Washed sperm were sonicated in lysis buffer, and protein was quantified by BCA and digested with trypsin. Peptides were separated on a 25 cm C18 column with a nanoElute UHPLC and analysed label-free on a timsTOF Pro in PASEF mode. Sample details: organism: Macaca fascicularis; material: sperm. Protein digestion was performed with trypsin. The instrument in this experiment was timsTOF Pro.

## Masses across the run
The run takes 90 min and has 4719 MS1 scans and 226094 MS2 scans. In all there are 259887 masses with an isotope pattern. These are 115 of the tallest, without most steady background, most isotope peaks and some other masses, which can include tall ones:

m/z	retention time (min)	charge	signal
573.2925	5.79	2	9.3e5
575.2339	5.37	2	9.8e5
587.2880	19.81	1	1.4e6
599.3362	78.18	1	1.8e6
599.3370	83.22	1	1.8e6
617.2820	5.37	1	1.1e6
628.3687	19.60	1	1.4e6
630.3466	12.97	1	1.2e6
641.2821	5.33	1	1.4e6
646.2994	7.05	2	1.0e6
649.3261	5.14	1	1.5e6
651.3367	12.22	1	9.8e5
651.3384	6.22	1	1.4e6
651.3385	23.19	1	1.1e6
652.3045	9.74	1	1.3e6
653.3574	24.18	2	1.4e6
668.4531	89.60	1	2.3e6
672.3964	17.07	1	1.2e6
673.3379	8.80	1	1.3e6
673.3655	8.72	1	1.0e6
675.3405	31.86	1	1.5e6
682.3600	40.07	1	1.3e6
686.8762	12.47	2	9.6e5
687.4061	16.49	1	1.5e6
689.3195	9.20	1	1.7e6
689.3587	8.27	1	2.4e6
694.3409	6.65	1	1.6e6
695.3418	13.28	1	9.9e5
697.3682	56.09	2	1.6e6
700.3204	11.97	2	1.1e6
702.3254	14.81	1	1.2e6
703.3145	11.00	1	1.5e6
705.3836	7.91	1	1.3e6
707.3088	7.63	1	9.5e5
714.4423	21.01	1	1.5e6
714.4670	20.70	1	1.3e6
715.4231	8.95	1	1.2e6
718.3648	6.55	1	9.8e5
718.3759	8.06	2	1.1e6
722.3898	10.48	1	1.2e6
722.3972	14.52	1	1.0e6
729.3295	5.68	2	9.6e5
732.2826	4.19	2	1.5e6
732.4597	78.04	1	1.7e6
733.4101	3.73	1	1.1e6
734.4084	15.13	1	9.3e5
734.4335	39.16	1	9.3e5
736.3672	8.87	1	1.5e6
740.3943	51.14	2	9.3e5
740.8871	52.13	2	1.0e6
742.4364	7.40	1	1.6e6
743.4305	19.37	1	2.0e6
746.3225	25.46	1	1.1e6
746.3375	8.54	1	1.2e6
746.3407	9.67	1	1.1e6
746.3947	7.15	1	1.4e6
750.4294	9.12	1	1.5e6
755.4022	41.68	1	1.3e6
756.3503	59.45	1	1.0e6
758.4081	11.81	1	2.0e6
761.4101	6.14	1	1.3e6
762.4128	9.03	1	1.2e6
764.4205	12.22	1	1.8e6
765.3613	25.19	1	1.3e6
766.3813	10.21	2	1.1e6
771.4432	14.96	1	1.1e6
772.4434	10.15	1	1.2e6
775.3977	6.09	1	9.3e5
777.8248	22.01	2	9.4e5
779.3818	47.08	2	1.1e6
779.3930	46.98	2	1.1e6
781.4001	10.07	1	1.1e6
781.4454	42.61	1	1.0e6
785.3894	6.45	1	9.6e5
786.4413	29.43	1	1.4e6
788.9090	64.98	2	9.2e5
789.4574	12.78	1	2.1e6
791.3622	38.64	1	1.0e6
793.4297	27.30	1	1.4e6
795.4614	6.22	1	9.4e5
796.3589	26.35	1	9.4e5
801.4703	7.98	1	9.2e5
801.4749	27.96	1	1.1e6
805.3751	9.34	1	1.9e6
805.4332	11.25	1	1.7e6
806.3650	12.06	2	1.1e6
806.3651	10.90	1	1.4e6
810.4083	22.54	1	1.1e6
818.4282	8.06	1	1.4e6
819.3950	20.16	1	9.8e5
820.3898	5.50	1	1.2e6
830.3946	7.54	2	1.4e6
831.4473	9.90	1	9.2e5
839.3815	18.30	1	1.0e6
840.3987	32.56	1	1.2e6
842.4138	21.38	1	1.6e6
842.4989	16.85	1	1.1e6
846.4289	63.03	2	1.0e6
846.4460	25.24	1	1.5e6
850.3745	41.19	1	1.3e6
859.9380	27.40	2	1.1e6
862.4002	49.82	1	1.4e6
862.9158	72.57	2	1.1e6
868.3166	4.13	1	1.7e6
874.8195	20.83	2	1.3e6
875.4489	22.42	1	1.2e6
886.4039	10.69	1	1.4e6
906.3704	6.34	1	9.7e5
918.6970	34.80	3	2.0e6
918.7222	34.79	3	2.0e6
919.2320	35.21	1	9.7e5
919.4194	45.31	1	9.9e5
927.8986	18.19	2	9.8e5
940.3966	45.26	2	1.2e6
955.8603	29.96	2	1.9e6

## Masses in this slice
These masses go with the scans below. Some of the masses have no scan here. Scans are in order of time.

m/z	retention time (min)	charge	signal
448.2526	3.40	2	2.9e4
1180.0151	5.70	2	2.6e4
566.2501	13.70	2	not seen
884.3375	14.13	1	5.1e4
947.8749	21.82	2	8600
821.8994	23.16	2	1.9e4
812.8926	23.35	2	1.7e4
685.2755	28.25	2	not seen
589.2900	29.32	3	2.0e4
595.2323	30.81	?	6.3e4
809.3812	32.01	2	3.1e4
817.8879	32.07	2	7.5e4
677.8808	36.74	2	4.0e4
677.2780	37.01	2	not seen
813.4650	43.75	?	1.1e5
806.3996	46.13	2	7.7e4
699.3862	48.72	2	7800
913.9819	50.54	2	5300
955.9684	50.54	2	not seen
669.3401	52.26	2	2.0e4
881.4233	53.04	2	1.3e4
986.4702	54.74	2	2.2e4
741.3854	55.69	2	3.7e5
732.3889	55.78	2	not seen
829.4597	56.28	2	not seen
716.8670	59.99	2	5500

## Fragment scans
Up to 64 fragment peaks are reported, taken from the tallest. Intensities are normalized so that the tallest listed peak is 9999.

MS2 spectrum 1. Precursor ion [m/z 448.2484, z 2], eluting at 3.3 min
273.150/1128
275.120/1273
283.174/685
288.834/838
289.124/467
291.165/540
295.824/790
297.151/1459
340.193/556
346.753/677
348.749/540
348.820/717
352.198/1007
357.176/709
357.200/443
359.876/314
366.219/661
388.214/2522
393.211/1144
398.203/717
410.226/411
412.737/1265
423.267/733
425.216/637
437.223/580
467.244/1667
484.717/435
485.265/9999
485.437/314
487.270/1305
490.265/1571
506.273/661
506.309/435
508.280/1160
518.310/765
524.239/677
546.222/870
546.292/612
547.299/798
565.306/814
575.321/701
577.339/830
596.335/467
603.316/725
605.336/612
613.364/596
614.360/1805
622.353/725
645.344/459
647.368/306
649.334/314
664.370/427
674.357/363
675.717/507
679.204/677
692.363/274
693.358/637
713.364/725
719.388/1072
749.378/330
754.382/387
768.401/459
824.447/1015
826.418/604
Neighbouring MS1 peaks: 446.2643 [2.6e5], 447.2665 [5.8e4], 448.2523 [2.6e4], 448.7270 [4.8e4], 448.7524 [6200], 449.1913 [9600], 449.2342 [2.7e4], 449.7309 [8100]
Possible sequences:
1. AGGPKPPSGK: very strong
Explained peaks: y3+ = 291.165, y4+ = 388.214, y5+ = 485.265, y6+ = 613.364, y9+ = 824.447, y9++ = 412.737, b6+ = 508.280, b7+ = 605.336, b8+ = 692.363, b9+ = 749.378, y3-H2O+ = 273.150, y6-NH3+ = 596.335, b5-H2O+ = 393.211, b6-H2O+ = 490.265, b8-H2O+ = 674.357, a7+ = 577.339, a8+ = 664.370, internal GPK = 283.174, internal GGPK = 340.193

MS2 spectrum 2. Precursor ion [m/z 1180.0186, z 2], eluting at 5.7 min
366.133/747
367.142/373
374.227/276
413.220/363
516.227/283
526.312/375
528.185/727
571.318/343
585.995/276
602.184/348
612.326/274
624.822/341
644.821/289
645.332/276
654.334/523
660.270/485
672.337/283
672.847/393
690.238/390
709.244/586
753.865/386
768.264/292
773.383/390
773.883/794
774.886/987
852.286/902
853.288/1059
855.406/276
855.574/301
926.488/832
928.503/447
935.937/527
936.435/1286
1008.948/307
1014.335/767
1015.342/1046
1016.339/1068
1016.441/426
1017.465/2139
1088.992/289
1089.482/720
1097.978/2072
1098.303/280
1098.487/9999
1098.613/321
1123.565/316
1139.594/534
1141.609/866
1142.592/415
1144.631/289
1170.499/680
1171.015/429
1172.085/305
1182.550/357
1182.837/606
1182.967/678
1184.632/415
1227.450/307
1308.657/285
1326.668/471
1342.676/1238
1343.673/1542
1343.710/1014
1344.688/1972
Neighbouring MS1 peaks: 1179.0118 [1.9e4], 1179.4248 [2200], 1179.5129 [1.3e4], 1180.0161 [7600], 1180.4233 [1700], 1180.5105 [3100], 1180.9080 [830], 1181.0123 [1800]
Possible sequences: none found

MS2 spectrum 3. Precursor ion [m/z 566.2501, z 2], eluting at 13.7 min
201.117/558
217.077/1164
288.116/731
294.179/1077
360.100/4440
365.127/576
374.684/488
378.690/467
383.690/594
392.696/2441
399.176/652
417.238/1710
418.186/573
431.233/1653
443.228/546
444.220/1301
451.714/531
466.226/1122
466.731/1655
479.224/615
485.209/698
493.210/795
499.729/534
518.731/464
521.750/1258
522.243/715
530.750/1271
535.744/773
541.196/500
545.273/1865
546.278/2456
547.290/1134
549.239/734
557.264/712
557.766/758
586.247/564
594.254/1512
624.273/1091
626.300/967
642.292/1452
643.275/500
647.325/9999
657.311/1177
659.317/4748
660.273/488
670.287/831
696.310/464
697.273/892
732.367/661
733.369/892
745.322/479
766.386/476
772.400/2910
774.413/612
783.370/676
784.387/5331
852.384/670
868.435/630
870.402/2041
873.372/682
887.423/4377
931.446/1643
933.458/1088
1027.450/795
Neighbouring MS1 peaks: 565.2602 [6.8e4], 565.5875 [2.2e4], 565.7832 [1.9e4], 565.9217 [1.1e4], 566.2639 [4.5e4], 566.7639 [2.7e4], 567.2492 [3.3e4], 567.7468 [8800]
Possible sequences:
1. DEDLNNHFK: very strong
Explained peaks: y2+ = 294.179, y3+ = 431.233, y4+ = 545.273, y5+ = 659.317, y6+ = 772.400, y7+ = 887.423, y7++ = 444.220, b3+ = 360.100, y5-NH3+ = 642.292, y7-NH3+ = 870.402, y8-H2O++ = 499.729, a2+ = 217.077

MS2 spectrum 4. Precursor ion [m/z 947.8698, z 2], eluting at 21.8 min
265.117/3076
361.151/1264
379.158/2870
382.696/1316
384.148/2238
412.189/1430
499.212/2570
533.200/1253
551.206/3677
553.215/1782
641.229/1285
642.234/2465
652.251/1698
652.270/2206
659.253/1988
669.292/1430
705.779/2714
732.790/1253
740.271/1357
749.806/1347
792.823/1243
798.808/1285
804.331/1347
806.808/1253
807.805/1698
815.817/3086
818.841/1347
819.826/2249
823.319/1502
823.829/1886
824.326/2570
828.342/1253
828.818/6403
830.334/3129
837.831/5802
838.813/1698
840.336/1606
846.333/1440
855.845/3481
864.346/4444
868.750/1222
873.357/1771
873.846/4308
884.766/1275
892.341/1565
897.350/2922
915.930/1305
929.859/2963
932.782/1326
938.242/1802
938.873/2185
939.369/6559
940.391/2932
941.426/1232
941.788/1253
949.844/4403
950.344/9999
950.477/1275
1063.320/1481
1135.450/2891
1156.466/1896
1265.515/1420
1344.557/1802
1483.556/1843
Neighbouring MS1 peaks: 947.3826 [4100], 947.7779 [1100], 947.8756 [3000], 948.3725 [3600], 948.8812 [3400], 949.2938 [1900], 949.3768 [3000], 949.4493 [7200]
Possible sequences:
1. TYFSC(cam)TSAHTSTGDGTAM: very strong
Explained peaks: y4+ = 379.158, y6+ = 551.206, y7+ = 652.251, y9+ = 840.336, y12+ = 1135.450, y15+ = 1483.556, y16++ = 815.817, y17++ = 897.350, b2+ = 265.117, b3+ = 412.189, b4+ = 499.212, b5+ = 659.253, b10+ = 1156.466, b12+ = 1344.557, b16++ = 837.831, b17++ = 873.357, y4-H2O+ = 361.151, y6-H2O+ = 533.200, y16-H2O++ = 806.808, b5-H2O+ = 641.229, b14-H2O++ = 749.806, b16-H2O++ = 828.818, b17-H2O++ = 864.346, prec-H2O++ = 938.873, prec-NH3++ = 939.369

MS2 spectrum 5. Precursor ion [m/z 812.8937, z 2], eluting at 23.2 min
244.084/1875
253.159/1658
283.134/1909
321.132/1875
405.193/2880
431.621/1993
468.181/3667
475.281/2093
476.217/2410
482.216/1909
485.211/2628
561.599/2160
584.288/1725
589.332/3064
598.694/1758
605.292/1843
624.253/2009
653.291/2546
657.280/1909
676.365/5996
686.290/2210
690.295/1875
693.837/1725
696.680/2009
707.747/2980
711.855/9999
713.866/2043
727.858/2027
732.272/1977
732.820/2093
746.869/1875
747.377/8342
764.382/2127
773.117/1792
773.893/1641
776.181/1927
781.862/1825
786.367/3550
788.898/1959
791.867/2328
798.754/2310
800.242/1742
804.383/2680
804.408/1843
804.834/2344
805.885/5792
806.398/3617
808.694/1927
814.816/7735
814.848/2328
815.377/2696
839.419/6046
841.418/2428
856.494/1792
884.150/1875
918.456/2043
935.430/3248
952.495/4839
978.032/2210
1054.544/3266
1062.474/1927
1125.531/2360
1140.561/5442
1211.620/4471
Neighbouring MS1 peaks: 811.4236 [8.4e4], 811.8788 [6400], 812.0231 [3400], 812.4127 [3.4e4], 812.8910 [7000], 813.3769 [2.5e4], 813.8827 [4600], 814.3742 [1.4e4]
Possible sequences:
1. MAT(-h2o)QASTLYSNNITK: strong
Explained peaks: y4+ = 475.281, y5+ = 589.332, y6+ = 676.365, y7+ = 839.419, y8+ = 952.495, y10+ = 1140.561, y11+ = 1211.620, y13++ = 711.855, y14++ = 747.377, b5+ = 485.211, b8+ = 786.367, b5-NH3+ = 468.181, prec-NH3++ = 804.383

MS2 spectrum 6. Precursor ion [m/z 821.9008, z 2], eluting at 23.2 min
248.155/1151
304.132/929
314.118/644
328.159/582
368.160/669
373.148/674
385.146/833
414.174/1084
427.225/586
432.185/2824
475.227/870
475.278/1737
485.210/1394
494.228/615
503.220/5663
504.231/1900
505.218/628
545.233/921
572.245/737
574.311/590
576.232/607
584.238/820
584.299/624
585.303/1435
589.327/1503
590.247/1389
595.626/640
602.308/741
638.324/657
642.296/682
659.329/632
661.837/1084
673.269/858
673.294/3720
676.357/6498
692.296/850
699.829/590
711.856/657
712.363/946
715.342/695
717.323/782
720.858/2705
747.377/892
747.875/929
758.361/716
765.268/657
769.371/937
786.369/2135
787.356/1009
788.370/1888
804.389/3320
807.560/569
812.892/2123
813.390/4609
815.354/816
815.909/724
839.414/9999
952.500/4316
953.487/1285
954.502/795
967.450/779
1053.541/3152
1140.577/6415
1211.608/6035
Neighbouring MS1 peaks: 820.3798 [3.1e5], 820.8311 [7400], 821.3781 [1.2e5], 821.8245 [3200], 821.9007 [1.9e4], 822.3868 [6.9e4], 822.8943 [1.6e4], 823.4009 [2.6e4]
Compared with scan 5, this peptide measures about 18.01 Da heavier. The peaks in common include that scan's y4+, y5+, y6+, y7+, y8+, y10+ and y11+. Moved by the same mass, divided by the ion's charge: that scan's b5+ to 503.220, b8+ to 804.389, y13++ to 720.858.
Possible sequences:
1. MATQASTLYSNNITK: very strong
Explained peaks: y2+ = 248.155, y4+ = 475.278, y5+ = 589.327, y6+ = 676.357, y7+ = 839.414, y8+ = 952.500, y9+ = 1053.541, y10+ = 1140.577, y11+ = 1211.608, y13++ = 720.858, b3+ = 304.132, b4+ = 432.185, b5+ = 503.220, b6+ = 590.247, b8+ = 804.389, b9+ = 967.450, y6-NH3+ = 659.329, y12-NH3++ = 661.837, y13-H2O++ = 711.856, y13-NH3++ = 712.363, y14-H2O++ = 747.377, y14-NH3++ = 747.875, b4-H2O+ = 414.174, b5-H2O+ = 485.210, b6-H2O+ = 572.245, b7-H2O+ = 673.294, b8-H2O+ = 786.369, b8-NH3+ = 787.356, a5+ = 475.227, prec-H2O++ = 812.892, prec-NH3++ = 813.390

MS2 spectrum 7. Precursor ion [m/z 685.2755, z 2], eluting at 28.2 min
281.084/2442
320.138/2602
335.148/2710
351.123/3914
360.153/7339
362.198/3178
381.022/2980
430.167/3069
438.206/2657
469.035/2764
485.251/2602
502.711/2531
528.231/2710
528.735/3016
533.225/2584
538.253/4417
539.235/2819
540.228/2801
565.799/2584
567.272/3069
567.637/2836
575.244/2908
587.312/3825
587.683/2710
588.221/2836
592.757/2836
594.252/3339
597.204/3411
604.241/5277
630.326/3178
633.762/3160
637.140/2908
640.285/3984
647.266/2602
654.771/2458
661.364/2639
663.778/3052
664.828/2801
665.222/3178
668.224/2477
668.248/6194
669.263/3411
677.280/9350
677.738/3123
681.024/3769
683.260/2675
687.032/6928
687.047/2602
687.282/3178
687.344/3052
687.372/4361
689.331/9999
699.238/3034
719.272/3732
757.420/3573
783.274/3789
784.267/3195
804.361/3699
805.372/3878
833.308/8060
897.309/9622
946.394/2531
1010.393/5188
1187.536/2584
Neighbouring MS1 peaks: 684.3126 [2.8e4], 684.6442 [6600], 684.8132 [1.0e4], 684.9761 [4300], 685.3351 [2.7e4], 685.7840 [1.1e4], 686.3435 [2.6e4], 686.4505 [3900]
Possible sequences:
1. MDLLNDADM(ox)C(cam)R: very strong
Explained peaks: y2+ = 335.148, y4+ = 597.204, y5+ = 668.248, y6+ = 783.274, y7+ = 897.309, y8+ = 1010.393, b3+ = 360.153, y5-CH4SO+ = 604.241, y6-CH4SO+ = 719.272, y7-CH4SO+ = 833.308, y8-CH4SO+ = 946.394

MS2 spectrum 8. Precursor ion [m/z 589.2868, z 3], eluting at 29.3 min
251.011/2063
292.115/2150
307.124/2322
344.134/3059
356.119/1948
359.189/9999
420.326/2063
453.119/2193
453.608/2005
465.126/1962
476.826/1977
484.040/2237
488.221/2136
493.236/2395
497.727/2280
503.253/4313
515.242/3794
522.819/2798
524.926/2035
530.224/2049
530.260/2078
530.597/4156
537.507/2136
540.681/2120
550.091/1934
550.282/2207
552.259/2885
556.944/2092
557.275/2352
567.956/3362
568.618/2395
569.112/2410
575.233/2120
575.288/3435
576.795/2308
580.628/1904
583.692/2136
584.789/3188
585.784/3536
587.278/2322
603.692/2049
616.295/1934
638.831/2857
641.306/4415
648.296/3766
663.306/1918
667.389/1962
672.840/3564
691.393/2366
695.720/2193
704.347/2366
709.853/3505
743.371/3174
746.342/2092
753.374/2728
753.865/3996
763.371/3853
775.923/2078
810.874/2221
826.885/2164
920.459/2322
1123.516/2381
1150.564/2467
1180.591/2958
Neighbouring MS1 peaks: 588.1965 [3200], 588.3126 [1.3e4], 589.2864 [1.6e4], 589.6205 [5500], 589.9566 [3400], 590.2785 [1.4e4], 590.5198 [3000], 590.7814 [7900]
Possible sequences:
1. LM(ox)SHLGRPDGVPMPDK: very strong
Explained peaks: y3+ = 359.189, y5+ = 587.278, y7+ = 743.371, y11++ = 584.789, y13++ = 709.853, y14++ = 753.374, y15++ = 826.885, b12++ = 638.831, b13++ = 704.347, y11-H2O+ = 1150.564, b9-H2O++ = 503.253, prec-CH4SO+++ = 567.956

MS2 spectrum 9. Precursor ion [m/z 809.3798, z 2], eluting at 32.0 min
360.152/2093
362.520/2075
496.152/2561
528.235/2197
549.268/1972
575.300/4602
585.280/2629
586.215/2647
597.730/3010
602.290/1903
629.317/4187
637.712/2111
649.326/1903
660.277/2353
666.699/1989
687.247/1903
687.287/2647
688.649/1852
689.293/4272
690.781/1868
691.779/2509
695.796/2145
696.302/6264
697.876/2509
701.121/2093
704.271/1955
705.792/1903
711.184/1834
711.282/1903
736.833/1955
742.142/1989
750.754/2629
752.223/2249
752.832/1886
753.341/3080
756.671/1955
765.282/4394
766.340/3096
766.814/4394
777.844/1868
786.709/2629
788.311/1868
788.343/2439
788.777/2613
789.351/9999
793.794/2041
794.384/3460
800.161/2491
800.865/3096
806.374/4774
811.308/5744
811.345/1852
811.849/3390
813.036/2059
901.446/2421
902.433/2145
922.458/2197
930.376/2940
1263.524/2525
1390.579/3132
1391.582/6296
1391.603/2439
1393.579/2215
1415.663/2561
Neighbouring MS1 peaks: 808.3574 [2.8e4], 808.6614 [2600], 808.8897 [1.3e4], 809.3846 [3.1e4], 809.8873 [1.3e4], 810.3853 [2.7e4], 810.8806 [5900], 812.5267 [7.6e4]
Possible sequences:
1. LIQDDMIC(cam)AGSVQ(-nh3)GK: weak
Explained peaks: y7+ = 629.317, y8+ = 789.351, y9+ = 902.433, y12+ = 1263.524, y13+ = 1391.603, y13++ = 696.302, y14++ = 752.832, b5+ = 585.280, y13-H2O++ = 687.287, prec-NH3++ = 800.865

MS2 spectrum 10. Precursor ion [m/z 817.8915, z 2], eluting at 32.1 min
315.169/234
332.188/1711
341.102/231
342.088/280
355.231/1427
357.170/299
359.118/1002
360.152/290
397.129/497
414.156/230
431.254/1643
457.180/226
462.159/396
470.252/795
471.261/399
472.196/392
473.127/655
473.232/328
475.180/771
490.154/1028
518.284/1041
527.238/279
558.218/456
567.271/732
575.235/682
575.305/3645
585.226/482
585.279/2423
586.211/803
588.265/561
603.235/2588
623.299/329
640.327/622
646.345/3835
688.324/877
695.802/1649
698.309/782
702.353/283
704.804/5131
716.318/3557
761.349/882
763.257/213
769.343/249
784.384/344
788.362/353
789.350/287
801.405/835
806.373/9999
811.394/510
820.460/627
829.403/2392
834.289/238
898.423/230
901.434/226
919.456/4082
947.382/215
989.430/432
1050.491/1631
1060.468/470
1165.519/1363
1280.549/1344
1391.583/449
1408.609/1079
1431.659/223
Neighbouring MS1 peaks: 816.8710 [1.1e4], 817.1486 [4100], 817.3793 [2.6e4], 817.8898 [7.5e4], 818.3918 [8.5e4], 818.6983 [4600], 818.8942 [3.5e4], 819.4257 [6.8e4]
Possible sequences:
1. LIQDDMIC(cam)AGSVQGK: very strong
Explained peaks: y3+ = 332.188, y4+ = 431.254, y5+ = 518.284, y6+ = 575.305, y7+ = 646.345, y8+ = 806.373, y9+ = 919.456, y10+ = 1050.491, y11+ = 1165.519, y12+ = 1280.549, y13+ = 1408.609, y13++ = 704.804, y14++ = 761.349, b3+ = 355.231, b4+ = 470.252, b5+ = 585.279, b6+ = 716.318, b7+ = 829.403, b8+ = 989.430, b9+ = 1060.468, b13+ = 1431.659, y8-H2O+ = 788.362, y8-NH3+ = 789.350, y9-H2O+ = 901.434, y13-NH3+ = 1391.583, y13-H2O++ = 695.802, b5-H2O+ = 567.271, b6-H2O+ = 698.309, b7-H2O+ = 811.394, a6+ = 688.324, a7+ = 801.405, internal IQD = 357.170, internal QDD = 359.118, internal DMI = 360.152, internal IQDD = 472.196, internal DDMI = 475.180, internal QDDM = 490.154

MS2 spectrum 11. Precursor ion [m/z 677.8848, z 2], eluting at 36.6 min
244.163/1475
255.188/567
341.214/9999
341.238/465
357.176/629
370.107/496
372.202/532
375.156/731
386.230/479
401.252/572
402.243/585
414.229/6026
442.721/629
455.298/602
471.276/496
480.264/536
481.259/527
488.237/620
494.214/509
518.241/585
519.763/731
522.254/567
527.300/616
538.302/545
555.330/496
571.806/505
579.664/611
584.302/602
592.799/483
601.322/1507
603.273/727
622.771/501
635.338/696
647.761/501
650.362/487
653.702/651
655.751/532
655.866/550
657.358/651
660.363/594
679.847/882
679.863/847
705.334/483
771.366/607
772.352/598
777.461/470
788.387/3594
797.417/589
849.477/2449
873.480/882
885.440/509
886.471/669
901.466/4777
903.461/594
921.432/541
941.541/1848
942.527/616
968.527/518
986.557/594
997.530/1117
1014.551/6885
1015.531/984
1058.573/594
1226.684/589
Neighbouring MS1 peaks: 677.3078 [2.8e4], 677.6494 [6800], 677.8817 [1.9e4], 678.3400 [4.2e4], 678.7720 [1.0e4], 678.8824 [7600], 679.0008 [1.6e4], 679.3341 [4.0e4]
Possible sequences:
1. KGLDPYNILPPK: very strong
Explained peaks: y2+ = 244.163, y3+ = 341.214, y8+ = 941.541, y8++ = 471.276, y11+ = 1226.684, b4+ = 414.229, b7+ = 788.387, b8+ = 901.466, b9+ = 1014.551, b7-NH3+ = 771.366, b8-NH3++ = 442.721, b9-NH3+ = 997.530, a8+ = 873.480, a9+ = 986.557

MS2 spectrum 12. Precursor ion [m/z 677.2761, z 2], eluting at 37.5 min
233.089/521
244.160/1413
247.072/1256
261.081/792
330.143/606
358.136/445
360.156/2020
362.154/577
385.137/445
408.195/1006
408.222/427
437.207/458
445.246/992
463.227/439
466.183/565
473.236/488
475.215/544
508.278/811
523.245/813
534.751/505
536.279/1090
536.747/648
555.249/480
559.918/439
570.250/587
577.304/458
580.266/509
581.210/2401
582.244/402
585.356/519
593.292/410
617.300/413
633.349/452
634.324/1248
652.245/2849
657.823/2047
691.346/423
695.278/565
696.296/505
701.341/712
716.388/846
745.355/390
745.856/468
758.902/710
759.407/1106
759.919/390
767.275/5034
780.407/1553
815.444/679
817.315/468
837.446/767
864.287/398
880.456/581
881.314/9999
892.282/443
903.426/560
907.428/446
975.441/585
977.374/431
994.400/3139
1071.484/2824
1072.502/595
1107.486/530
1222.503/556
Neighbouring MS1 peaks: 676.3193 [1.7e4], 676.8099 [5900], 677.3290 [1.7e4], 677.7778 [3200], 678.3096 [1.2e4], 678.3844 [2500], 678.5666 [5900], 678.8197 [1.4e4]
Against scan 7, this peptide measures about 16.00 Da lighter. Recurring here: that scan's b3+. Shifted by that mass: that scan's y4+ to 581.210, y5+ to 652.245, y6+ to 767.275, y7+ to 881.314, y8+ to 994.400.
Possible sequences:
1. MDLLNDADMC(cam)R: very strong
Explained peaks: y3+ = 466.183, y4+ = 581.210, y5+ = 652.245, y6+ = 767.275, y7+ = 881.314, y8+ = 994.400, y9+ = 1107.486, y10+ = 1222.503, b2+ = 247.072, b3+ = 360.156, b4+ = 473.236, y7-NH3+ = 864.287, y8-NH3+ = 977.374, b5-NH3+ = 570.250, a4+ = 445.246

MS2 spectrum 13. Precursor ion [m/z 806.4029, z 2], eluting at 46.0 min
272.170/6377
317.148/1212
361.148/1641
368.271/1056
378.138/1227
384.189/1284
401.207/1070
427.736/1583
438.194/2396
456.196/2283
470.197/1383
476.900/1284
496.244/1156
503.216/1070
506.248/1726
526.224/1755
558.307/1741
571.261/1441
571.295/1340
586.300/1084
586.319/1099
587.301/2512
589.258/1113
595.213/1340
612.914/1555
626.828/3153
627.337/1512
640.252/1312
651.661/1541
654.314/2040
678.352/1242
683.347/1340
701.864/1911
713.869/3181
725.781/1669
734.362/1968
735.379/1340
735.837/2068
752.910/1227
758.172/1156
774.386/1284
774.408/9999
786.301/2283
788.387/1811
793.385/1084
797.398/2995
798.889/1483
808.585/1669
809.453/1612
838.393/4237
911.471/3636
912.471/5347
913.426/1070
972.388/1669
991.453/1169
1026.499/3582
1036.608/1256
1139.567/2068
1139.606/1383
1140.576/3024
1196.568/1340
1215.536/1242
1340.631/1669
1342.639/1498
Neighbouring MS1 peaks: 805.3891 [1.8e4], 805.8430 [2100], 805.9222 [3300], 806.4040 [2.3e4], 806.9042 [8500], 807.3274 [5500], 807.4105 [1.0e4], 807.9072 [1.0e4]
Possible sequences:
1. GSSQLIDHPYLEPR: very strong
Explained peaks: y2+ = 272.170, y3+ = 401.207, y6+ = 774.408, y7+ = 911.471, y8+ = 1026.499, y9+ = 1139.567, y10++ = 626.828, y12++ = 734.362, b6+ = 586.319, b8+ = 838.393, b12+ = 1340.631, y3-NH3+ = 384.189, b5-NH3+ = 456.196, b7-H2O+ = 683.347, prec-H2O++ = 797.398

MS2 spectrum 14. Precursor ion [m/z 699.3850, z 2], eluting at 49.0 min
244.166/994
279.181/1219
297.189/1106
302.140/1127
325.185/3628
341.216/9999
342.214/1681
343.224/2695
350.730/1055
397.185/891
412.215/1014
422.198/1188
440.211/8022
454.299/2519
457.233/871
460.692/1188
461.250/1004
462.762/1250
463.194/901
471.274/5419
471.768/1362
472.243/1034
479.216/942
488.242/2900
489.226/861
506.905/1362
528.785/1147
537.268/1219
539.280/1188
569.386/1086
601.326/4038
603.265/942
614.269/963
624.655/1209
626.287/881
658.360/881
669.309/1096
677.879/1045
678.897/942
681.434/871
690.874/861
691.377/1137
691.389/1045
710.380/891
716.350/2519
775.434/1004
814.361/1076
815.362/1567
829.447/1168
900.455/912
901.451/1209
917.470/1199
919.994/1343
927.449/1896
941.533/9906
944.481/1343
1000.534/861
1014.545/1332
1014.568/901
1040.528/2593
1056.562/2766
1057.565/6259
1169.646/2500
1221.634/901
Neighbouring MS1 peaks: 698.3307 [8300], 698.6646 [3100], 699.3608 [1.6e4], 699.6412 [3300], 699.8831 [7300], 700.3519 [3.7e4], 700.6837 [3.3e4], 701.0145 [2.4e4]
Relative to scan 11, the neutral mass is about 43.00 Da heavier. The peaks in common include that scan's y2+, y3+, y8+ and y8++. Moved by the same mass: that scan's b4+ to 457.233, b8+ to 944.481, b9+ to 1057.565.
Possible sequences:
1. K(carb)GLDPYNILPPK: strong
2. (carb)-KGLDPYNILPPK: very weak
Explained peaks (top candidate): y2+ = 244.166, y3+ = 341.216, y4+ = 454.299, y6+ = 681.434, y8+ = 941.533, y8++ = 471.274, y9+ = 1056.562, y9++ = 528.785, y10+ = 1169.646, b3+ = 342.214, b4+ = 457.233, b8+ = 944.481, b9+ = 1057.565, y8-NH3++ = 462.762, b3-NH3+ = 325.185, b4-NH3+ = 440.211, b5-NH3+ = 537.268, b7-NH3+ = 814.361, b8-NH3+ = 927.449, b9-NH3+ = 1040.528, prec-NH3++ = 690.874, internal PYNIL = 601.326, prec-NH3++ 13C = 691.377

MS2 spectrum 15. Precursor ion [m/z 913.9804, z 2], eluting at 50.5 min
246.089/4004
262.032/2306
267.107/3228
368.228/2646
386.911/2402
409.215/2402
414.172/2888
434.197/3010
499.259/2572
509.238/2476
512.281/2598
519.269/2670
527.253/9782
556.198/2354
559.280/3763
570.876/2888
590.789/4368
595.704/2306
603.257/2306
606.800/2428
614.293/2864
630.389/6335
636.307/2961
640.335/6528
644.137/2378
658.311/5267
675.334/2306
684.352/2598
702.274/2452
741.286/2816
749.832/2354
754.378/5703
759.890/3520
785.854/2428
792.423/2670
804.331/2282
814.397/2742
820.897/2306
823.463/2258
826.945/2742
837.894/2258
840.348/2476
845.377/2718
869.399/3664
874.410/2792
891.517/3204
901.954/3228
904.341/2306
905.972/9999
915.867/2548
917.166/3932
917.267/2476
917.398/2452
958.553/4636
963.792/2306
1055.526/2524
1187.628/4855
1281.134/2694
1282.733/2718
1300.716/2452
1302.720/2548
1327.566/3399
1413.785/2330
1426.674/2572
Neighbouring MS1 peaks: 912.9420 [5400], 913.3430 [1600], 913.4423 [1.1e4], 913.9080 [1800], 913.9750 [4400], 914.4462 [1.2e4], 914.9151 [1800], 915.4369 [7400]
Possible sequences:
1. HEFILNDTLNQTIIR: very strong
Explained peaks: y5+ = 630.389, y8+ = 958.553, y10+ = 1187.628, y11+ = 1300.716, y12+ = 1413.785, b2+ = 267.107, b3+ = 414.172, b4+ = 527.253, b5+ = 640.335, b6+ = 754.378, b7+ = 869.399, b12+ = 1426.674, b4-H2O+ = 509.238, a4+ = 499.259

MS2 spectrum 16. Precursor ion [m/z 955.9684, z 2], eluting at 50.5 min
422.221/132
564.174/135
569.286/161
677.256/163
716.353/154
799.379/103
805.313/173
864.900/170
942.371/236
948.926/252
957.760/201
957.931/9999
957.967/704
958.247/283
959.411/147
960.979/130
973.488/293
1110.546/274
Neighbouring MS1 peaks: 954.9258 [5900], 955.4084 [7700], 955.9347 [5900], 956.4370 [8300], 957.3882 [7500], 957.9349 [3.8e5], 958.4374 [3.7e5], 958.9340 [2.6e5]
Possible sequences:
1. EDISNYQVEQAQVFLK: weak
Explained peaks: none

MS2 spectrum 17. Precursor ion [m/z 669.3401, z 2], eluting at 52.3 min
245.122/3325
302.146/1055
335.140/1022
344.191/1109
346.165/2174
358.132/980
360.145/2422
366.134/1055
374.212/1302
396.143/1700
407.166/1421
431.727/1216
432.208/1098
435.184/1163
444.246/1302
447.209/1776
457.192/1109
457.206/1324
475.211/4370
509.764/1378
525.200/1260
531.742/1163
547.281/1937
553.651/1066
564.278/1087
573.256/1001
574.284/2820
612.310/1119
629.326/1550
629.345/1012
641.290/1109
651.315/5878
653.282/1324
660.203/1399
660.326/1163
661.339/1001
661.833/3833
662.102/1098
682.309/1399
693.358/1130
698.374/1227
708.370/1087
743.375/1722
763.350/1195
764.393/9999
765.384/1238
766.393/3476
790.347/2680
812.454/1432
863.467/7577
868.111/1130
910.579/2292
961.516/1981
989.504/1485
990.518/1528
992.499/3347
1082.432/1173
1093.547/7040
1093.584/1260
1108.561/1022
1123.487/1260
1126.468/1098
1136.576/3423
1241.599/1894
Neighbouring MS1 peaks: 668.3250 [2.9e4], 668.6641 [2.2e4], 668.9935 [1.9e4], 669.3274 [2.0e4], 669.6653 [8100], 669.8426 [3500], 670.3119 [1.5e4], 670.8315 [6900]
Possible sequences:
1. PFTEVLYNAQR: very strong
Explained peaks: y3+ = 374.212, y5+ = 651.315, y6+ = 764.393, y7+ = 863.467, y8+ = 992.499, y9+ = 1093.547, y9++ = 547.281, b2+ = 245.122, b4+ = 475.211, b5+ = 574.284, y10-NH3++ = 612.310, b4-H2O+ = 457.206, prec-H2O++ = 660.326

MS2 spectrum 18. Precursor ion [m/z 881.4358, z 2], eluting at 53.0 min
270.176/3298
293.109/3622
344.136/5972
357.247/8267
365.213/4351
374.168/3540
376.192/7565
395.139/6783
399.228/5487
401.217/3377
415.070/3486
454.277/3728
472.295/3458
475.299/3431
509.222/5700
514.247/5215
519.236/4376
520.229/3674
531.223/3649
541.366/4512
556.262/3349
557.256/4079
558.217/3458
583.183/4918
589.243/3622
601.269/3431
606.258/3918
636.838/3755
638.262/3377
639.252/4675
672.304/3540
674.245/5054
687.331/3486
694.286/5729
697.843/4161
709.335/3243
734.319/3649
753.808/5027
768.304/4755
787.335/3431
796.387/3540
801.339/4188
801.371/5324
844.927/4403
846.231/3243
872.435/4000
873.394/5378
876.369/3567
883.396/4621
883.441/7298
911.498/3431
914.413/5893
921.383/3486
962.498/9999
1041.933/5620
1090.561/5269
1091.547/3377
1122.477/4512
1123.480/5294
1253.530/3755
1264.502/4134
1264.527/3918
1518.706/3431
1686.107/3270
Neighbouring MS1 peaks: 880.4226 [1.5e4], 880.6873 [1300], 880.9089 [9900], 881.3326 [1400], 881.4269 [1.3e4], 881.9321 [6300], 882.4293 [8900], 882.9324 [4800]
Possible sequences:
1. GLVEDSAQNC(cam)FALIPK: very strong
Explained peaks: y3+ = 357.247, y5+ = 541.366, y8+ = 962.498, y9+ = 1090.561, y14++ = 796.387, b3+ = 270.176, b5+ = 514.247, b9+ = 914.413, b14+ = 1518.706, prec-H2O++ = 872.435

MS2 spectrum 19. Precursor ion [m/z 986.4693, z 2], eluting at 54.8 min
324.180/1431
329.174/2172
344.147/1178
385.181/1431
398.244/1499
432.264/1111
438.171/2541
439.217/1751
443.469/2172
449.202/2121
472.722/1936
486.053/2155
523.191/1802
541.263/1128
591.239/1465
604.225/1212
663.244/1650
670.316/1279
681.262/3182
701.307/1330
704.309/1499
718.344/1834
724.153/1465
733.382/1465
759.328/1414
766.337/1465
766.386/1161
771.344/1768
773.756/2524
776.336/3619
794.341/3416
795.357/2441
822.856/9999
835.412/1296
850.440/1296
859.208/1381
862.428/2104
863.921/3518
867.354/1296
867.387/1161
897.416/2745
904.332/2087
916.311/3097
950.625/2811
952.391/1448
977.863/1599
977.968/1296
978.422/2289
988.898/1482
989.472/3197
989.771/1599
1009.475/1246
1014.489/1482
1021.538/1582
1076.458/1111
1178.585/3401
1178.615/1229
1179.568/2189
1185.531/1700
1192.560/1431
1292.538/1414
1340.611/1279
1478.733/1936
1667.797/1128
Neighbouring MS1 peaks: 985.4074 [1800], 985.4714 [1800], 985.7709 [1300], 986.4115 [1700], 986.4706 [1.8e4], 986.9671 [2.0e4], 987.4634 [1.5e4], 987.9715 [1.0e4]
Possible sequences:
1. TFGC(cam)GSAIASSSLATEWVK: strong
Explained peaks: y3+ = 432.264, y6+ = 733.382, y11+ = 1178.615, y17++ = 862.428, b5+ = 523.191, b7+ = 681.262, b8+ = 794.341, b7-H2O+ = 663.244, b8-H2O+ = 776.336, prec-NH3++ = 977.968

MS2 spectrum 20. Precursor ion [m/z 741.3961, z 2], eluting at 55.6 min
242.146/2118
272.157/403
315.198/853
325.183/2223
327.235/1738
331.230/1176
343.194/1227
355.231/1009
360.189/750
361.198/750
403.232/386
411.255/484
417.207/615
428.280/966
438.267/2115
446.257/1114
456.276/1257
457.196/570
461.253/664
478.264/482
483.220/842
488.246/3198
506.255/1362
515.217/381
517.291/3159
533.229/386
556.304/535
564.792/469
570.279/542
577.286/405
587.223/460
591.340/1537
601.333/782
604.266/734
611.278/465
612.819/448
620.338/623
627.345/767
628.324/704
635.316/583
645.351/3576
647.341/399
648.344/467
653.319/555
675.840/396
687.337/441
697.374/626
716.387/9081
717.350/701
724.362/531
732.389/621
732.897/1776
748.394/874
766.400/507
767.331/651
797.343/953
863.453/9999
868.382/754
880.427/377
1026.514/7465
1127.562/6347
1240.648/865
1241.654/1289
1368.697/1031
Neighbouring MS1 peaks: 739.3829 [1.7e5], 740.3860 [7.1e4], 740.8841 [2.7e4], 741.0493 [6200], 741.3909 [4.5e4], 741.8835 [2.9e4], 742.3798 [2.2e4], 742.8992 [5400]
Possible sequences:
1. IGALTYFAQADALK: very strong
Explained peaks: y3+ = 331.230, y4+ = 446.257, y5+ = 517.291, y6+ = 645.351, y7+ = 716.387, y8+ = 863.453, y9+ = 1026.514, y10+ = 1127.562, y11+ = 1240.648, y13+ = 1368.697, b3+ = 242.146, b4+ = 355.231, b5+ = 456.276, b7+ = 766.400, y6-H2O+ = 627.345, y6-NH3+ = 628.324, y12-H2O++ = 647.341, y13-H2O++ = 675.840, b5-H2O+ = 438.267, b6-H2O+ = 601.333, b7-H2O+ = 748.394, a4+ = 327.235, a5+ = 428.280, prec-H2O++ = 732.389, internal GALT = 343.194, internal TYFA = 483.220, y11+ 13C = 1241.654

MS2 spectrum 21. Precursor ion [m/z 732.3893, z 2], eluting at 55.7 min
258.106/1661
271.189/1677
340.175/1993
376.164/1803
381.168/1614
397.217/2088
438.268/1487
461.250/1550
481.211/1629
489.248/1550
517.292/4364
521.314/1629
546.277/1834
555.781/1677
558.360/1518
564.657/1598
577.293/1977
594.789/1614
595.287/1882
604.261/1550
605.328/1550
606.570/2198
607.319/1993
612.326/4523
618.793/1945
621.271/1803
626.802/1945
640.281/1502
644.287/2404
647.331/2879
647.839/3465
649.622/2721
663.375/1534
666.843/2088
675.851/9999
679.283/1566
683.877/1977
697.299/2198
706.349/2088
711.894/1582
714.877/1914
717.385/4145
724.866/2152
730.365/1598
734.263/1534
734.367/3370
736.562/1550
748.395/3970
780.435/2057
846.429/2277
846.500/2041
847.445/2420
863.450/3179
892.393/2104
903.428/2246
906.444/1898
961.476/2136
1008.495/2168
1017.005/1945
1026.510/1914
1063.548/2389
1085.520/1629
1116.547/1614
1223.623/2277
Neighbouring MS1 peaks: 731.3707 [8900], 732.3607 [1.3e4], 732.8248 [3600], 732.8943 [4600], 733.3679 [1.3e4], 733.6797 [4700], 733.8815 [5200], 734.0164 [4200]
Possible sequences:
1. IGALT(-h2o)YFAQADALK: very weak
Explained peaks: y5+ = 517.292, y8+ = 863.450, y9+ = 1026.510, y12++ = 647.331, y13++ = 675.851, b5+ = 438.268, b7+ = 748.395, y8-NH3+ = 846.429, y9-H2O+ = 1008.495, y10-H2O++ = 546.277, y13-H2O++ = 666.843, internal ADA = 258.106

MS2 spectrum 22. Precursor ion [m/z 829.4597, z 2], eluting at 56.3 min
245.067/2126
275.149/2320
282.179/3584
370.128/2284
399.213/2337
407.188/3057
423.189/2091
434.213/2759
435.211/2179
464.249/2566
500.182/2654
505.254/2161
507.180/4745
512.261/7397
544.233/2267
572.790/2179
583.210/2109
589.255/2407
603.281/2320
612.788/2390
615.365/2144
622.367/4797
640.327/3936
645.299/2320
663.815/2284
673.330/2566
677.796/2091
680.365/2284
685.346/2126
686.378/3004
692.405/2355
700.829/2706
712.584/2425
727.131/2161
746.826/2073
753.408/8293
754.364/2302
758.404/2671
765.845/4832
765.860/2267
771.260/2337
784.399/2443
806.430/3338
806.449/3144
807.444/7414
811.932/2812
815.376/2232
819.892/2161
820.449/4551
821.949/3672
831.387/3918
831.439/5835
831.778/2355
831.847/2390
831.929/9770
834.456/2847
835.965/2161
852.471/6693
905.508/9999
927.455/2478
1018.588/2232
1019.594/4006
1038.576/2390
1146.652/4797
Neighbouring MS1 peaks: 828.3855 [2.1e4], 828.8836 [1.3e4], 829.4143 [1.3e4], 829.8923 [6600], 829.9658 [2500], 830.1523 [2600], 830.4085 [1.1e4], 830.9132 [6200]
Possible sequences:
1. PALTEQLVNAYGILR: strong
Explained peaks: y6+ = 692.405, y7+ = 806.449, y8+ = 905.508, y9+ = 1018.588, y10+ = 1146.652, b3+ = 282.179, b5+ = 512.261, b6+ = 640.327, b7+ = 753.408, b8+ = 852.471, y12-NH3++ = 680.365, b8-H2O+ = 834.456, prec-H2O++ = 820.449

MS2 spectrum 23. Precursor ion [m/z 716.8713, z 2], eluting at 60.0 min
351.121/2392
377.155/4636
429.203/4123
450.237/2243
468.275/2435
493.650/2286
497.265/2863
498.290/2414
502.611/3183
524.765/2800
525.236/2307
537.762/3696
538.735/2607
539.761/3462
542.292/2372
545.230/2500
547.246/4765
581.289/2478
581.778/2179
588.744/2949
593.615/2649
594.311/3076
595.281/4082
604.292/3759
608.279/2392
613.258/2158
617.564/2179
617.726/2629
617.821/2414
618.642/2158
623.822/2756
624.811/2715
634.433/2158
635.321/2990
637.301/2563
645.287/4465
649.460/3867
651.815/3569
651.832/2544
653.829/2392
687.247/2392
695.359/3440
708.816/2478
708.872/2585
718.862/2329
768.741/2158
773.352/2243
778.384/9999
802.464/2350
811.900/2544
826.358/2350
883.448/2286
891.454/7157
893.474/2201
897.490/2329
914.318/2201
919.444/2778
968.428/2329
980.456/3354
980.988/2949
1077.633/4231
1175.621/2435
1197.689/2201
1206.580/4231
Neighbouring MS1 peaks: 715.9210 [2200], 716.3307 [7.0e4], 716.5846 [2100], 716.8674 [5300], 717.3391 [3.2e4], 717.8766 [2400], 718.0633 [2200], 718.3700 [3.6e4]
Possible sequences:
1. GNVASLIM(ox)TGLQGR: weak
Explained peaks: y7+ = 778.384, y8+ = 891.454, b5+ = 429.203, b6+ = 542.292, y12-CH4SO+ = 1197.689

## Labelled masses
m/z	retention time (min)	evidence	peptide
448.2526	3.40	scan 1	AGGPKPPSGK
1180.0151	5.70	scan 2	unlabelled
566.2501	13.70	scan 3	DEDLNNHFK
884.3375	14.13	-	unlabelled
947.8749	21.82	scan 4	TYFSC(cam)TSAHTSTGDGTAM
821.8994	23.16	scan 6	MATQASTLYSNNITK
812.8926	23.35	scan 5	MAT(-h2o)QASTLYSNNITK
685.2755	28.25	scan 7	MDLLNDADM(ox)C(cam)R
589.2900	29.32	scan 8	LM(ox)SHLGRPDGVPMPDK
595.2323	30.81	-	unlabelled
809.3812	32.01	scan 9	LIQDDMIC(cam)AGSVQ(-nh3)GK (only a guess)
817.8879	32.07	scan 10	LIQDDMIC(cam)AGSVQGK
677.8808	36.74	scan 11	KGLDPYNILPPK
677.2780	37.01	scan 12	MDLLNDADMC(cam)R
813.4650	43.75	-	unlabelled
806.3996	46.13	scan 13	GSSQLIDHPYLEPR
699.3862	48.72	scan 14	K(carb)GLDPYNILPPK (site uncertain)
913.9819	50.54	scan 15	HEFILNDTLNQTIIR
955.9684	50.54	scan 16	EDISNYQVEQAQVFLK (uncertain)
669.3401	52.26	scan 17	PFTEVLYNAQR
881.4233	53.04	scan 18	GLVEDSAQNC(cam)FALIPK
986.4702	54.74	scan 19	TFGC(cam)GSAIASSSLATEWVK
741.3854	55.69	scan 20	IGALTYFAQADALK
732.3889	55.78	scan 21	IGALT(-h2o)YFAQADALK (only a guess)
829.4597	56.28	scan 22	PALTEQLVNAYGILR
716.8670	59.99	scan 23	GNVASLIM(ox)TGLQGR (uncertain)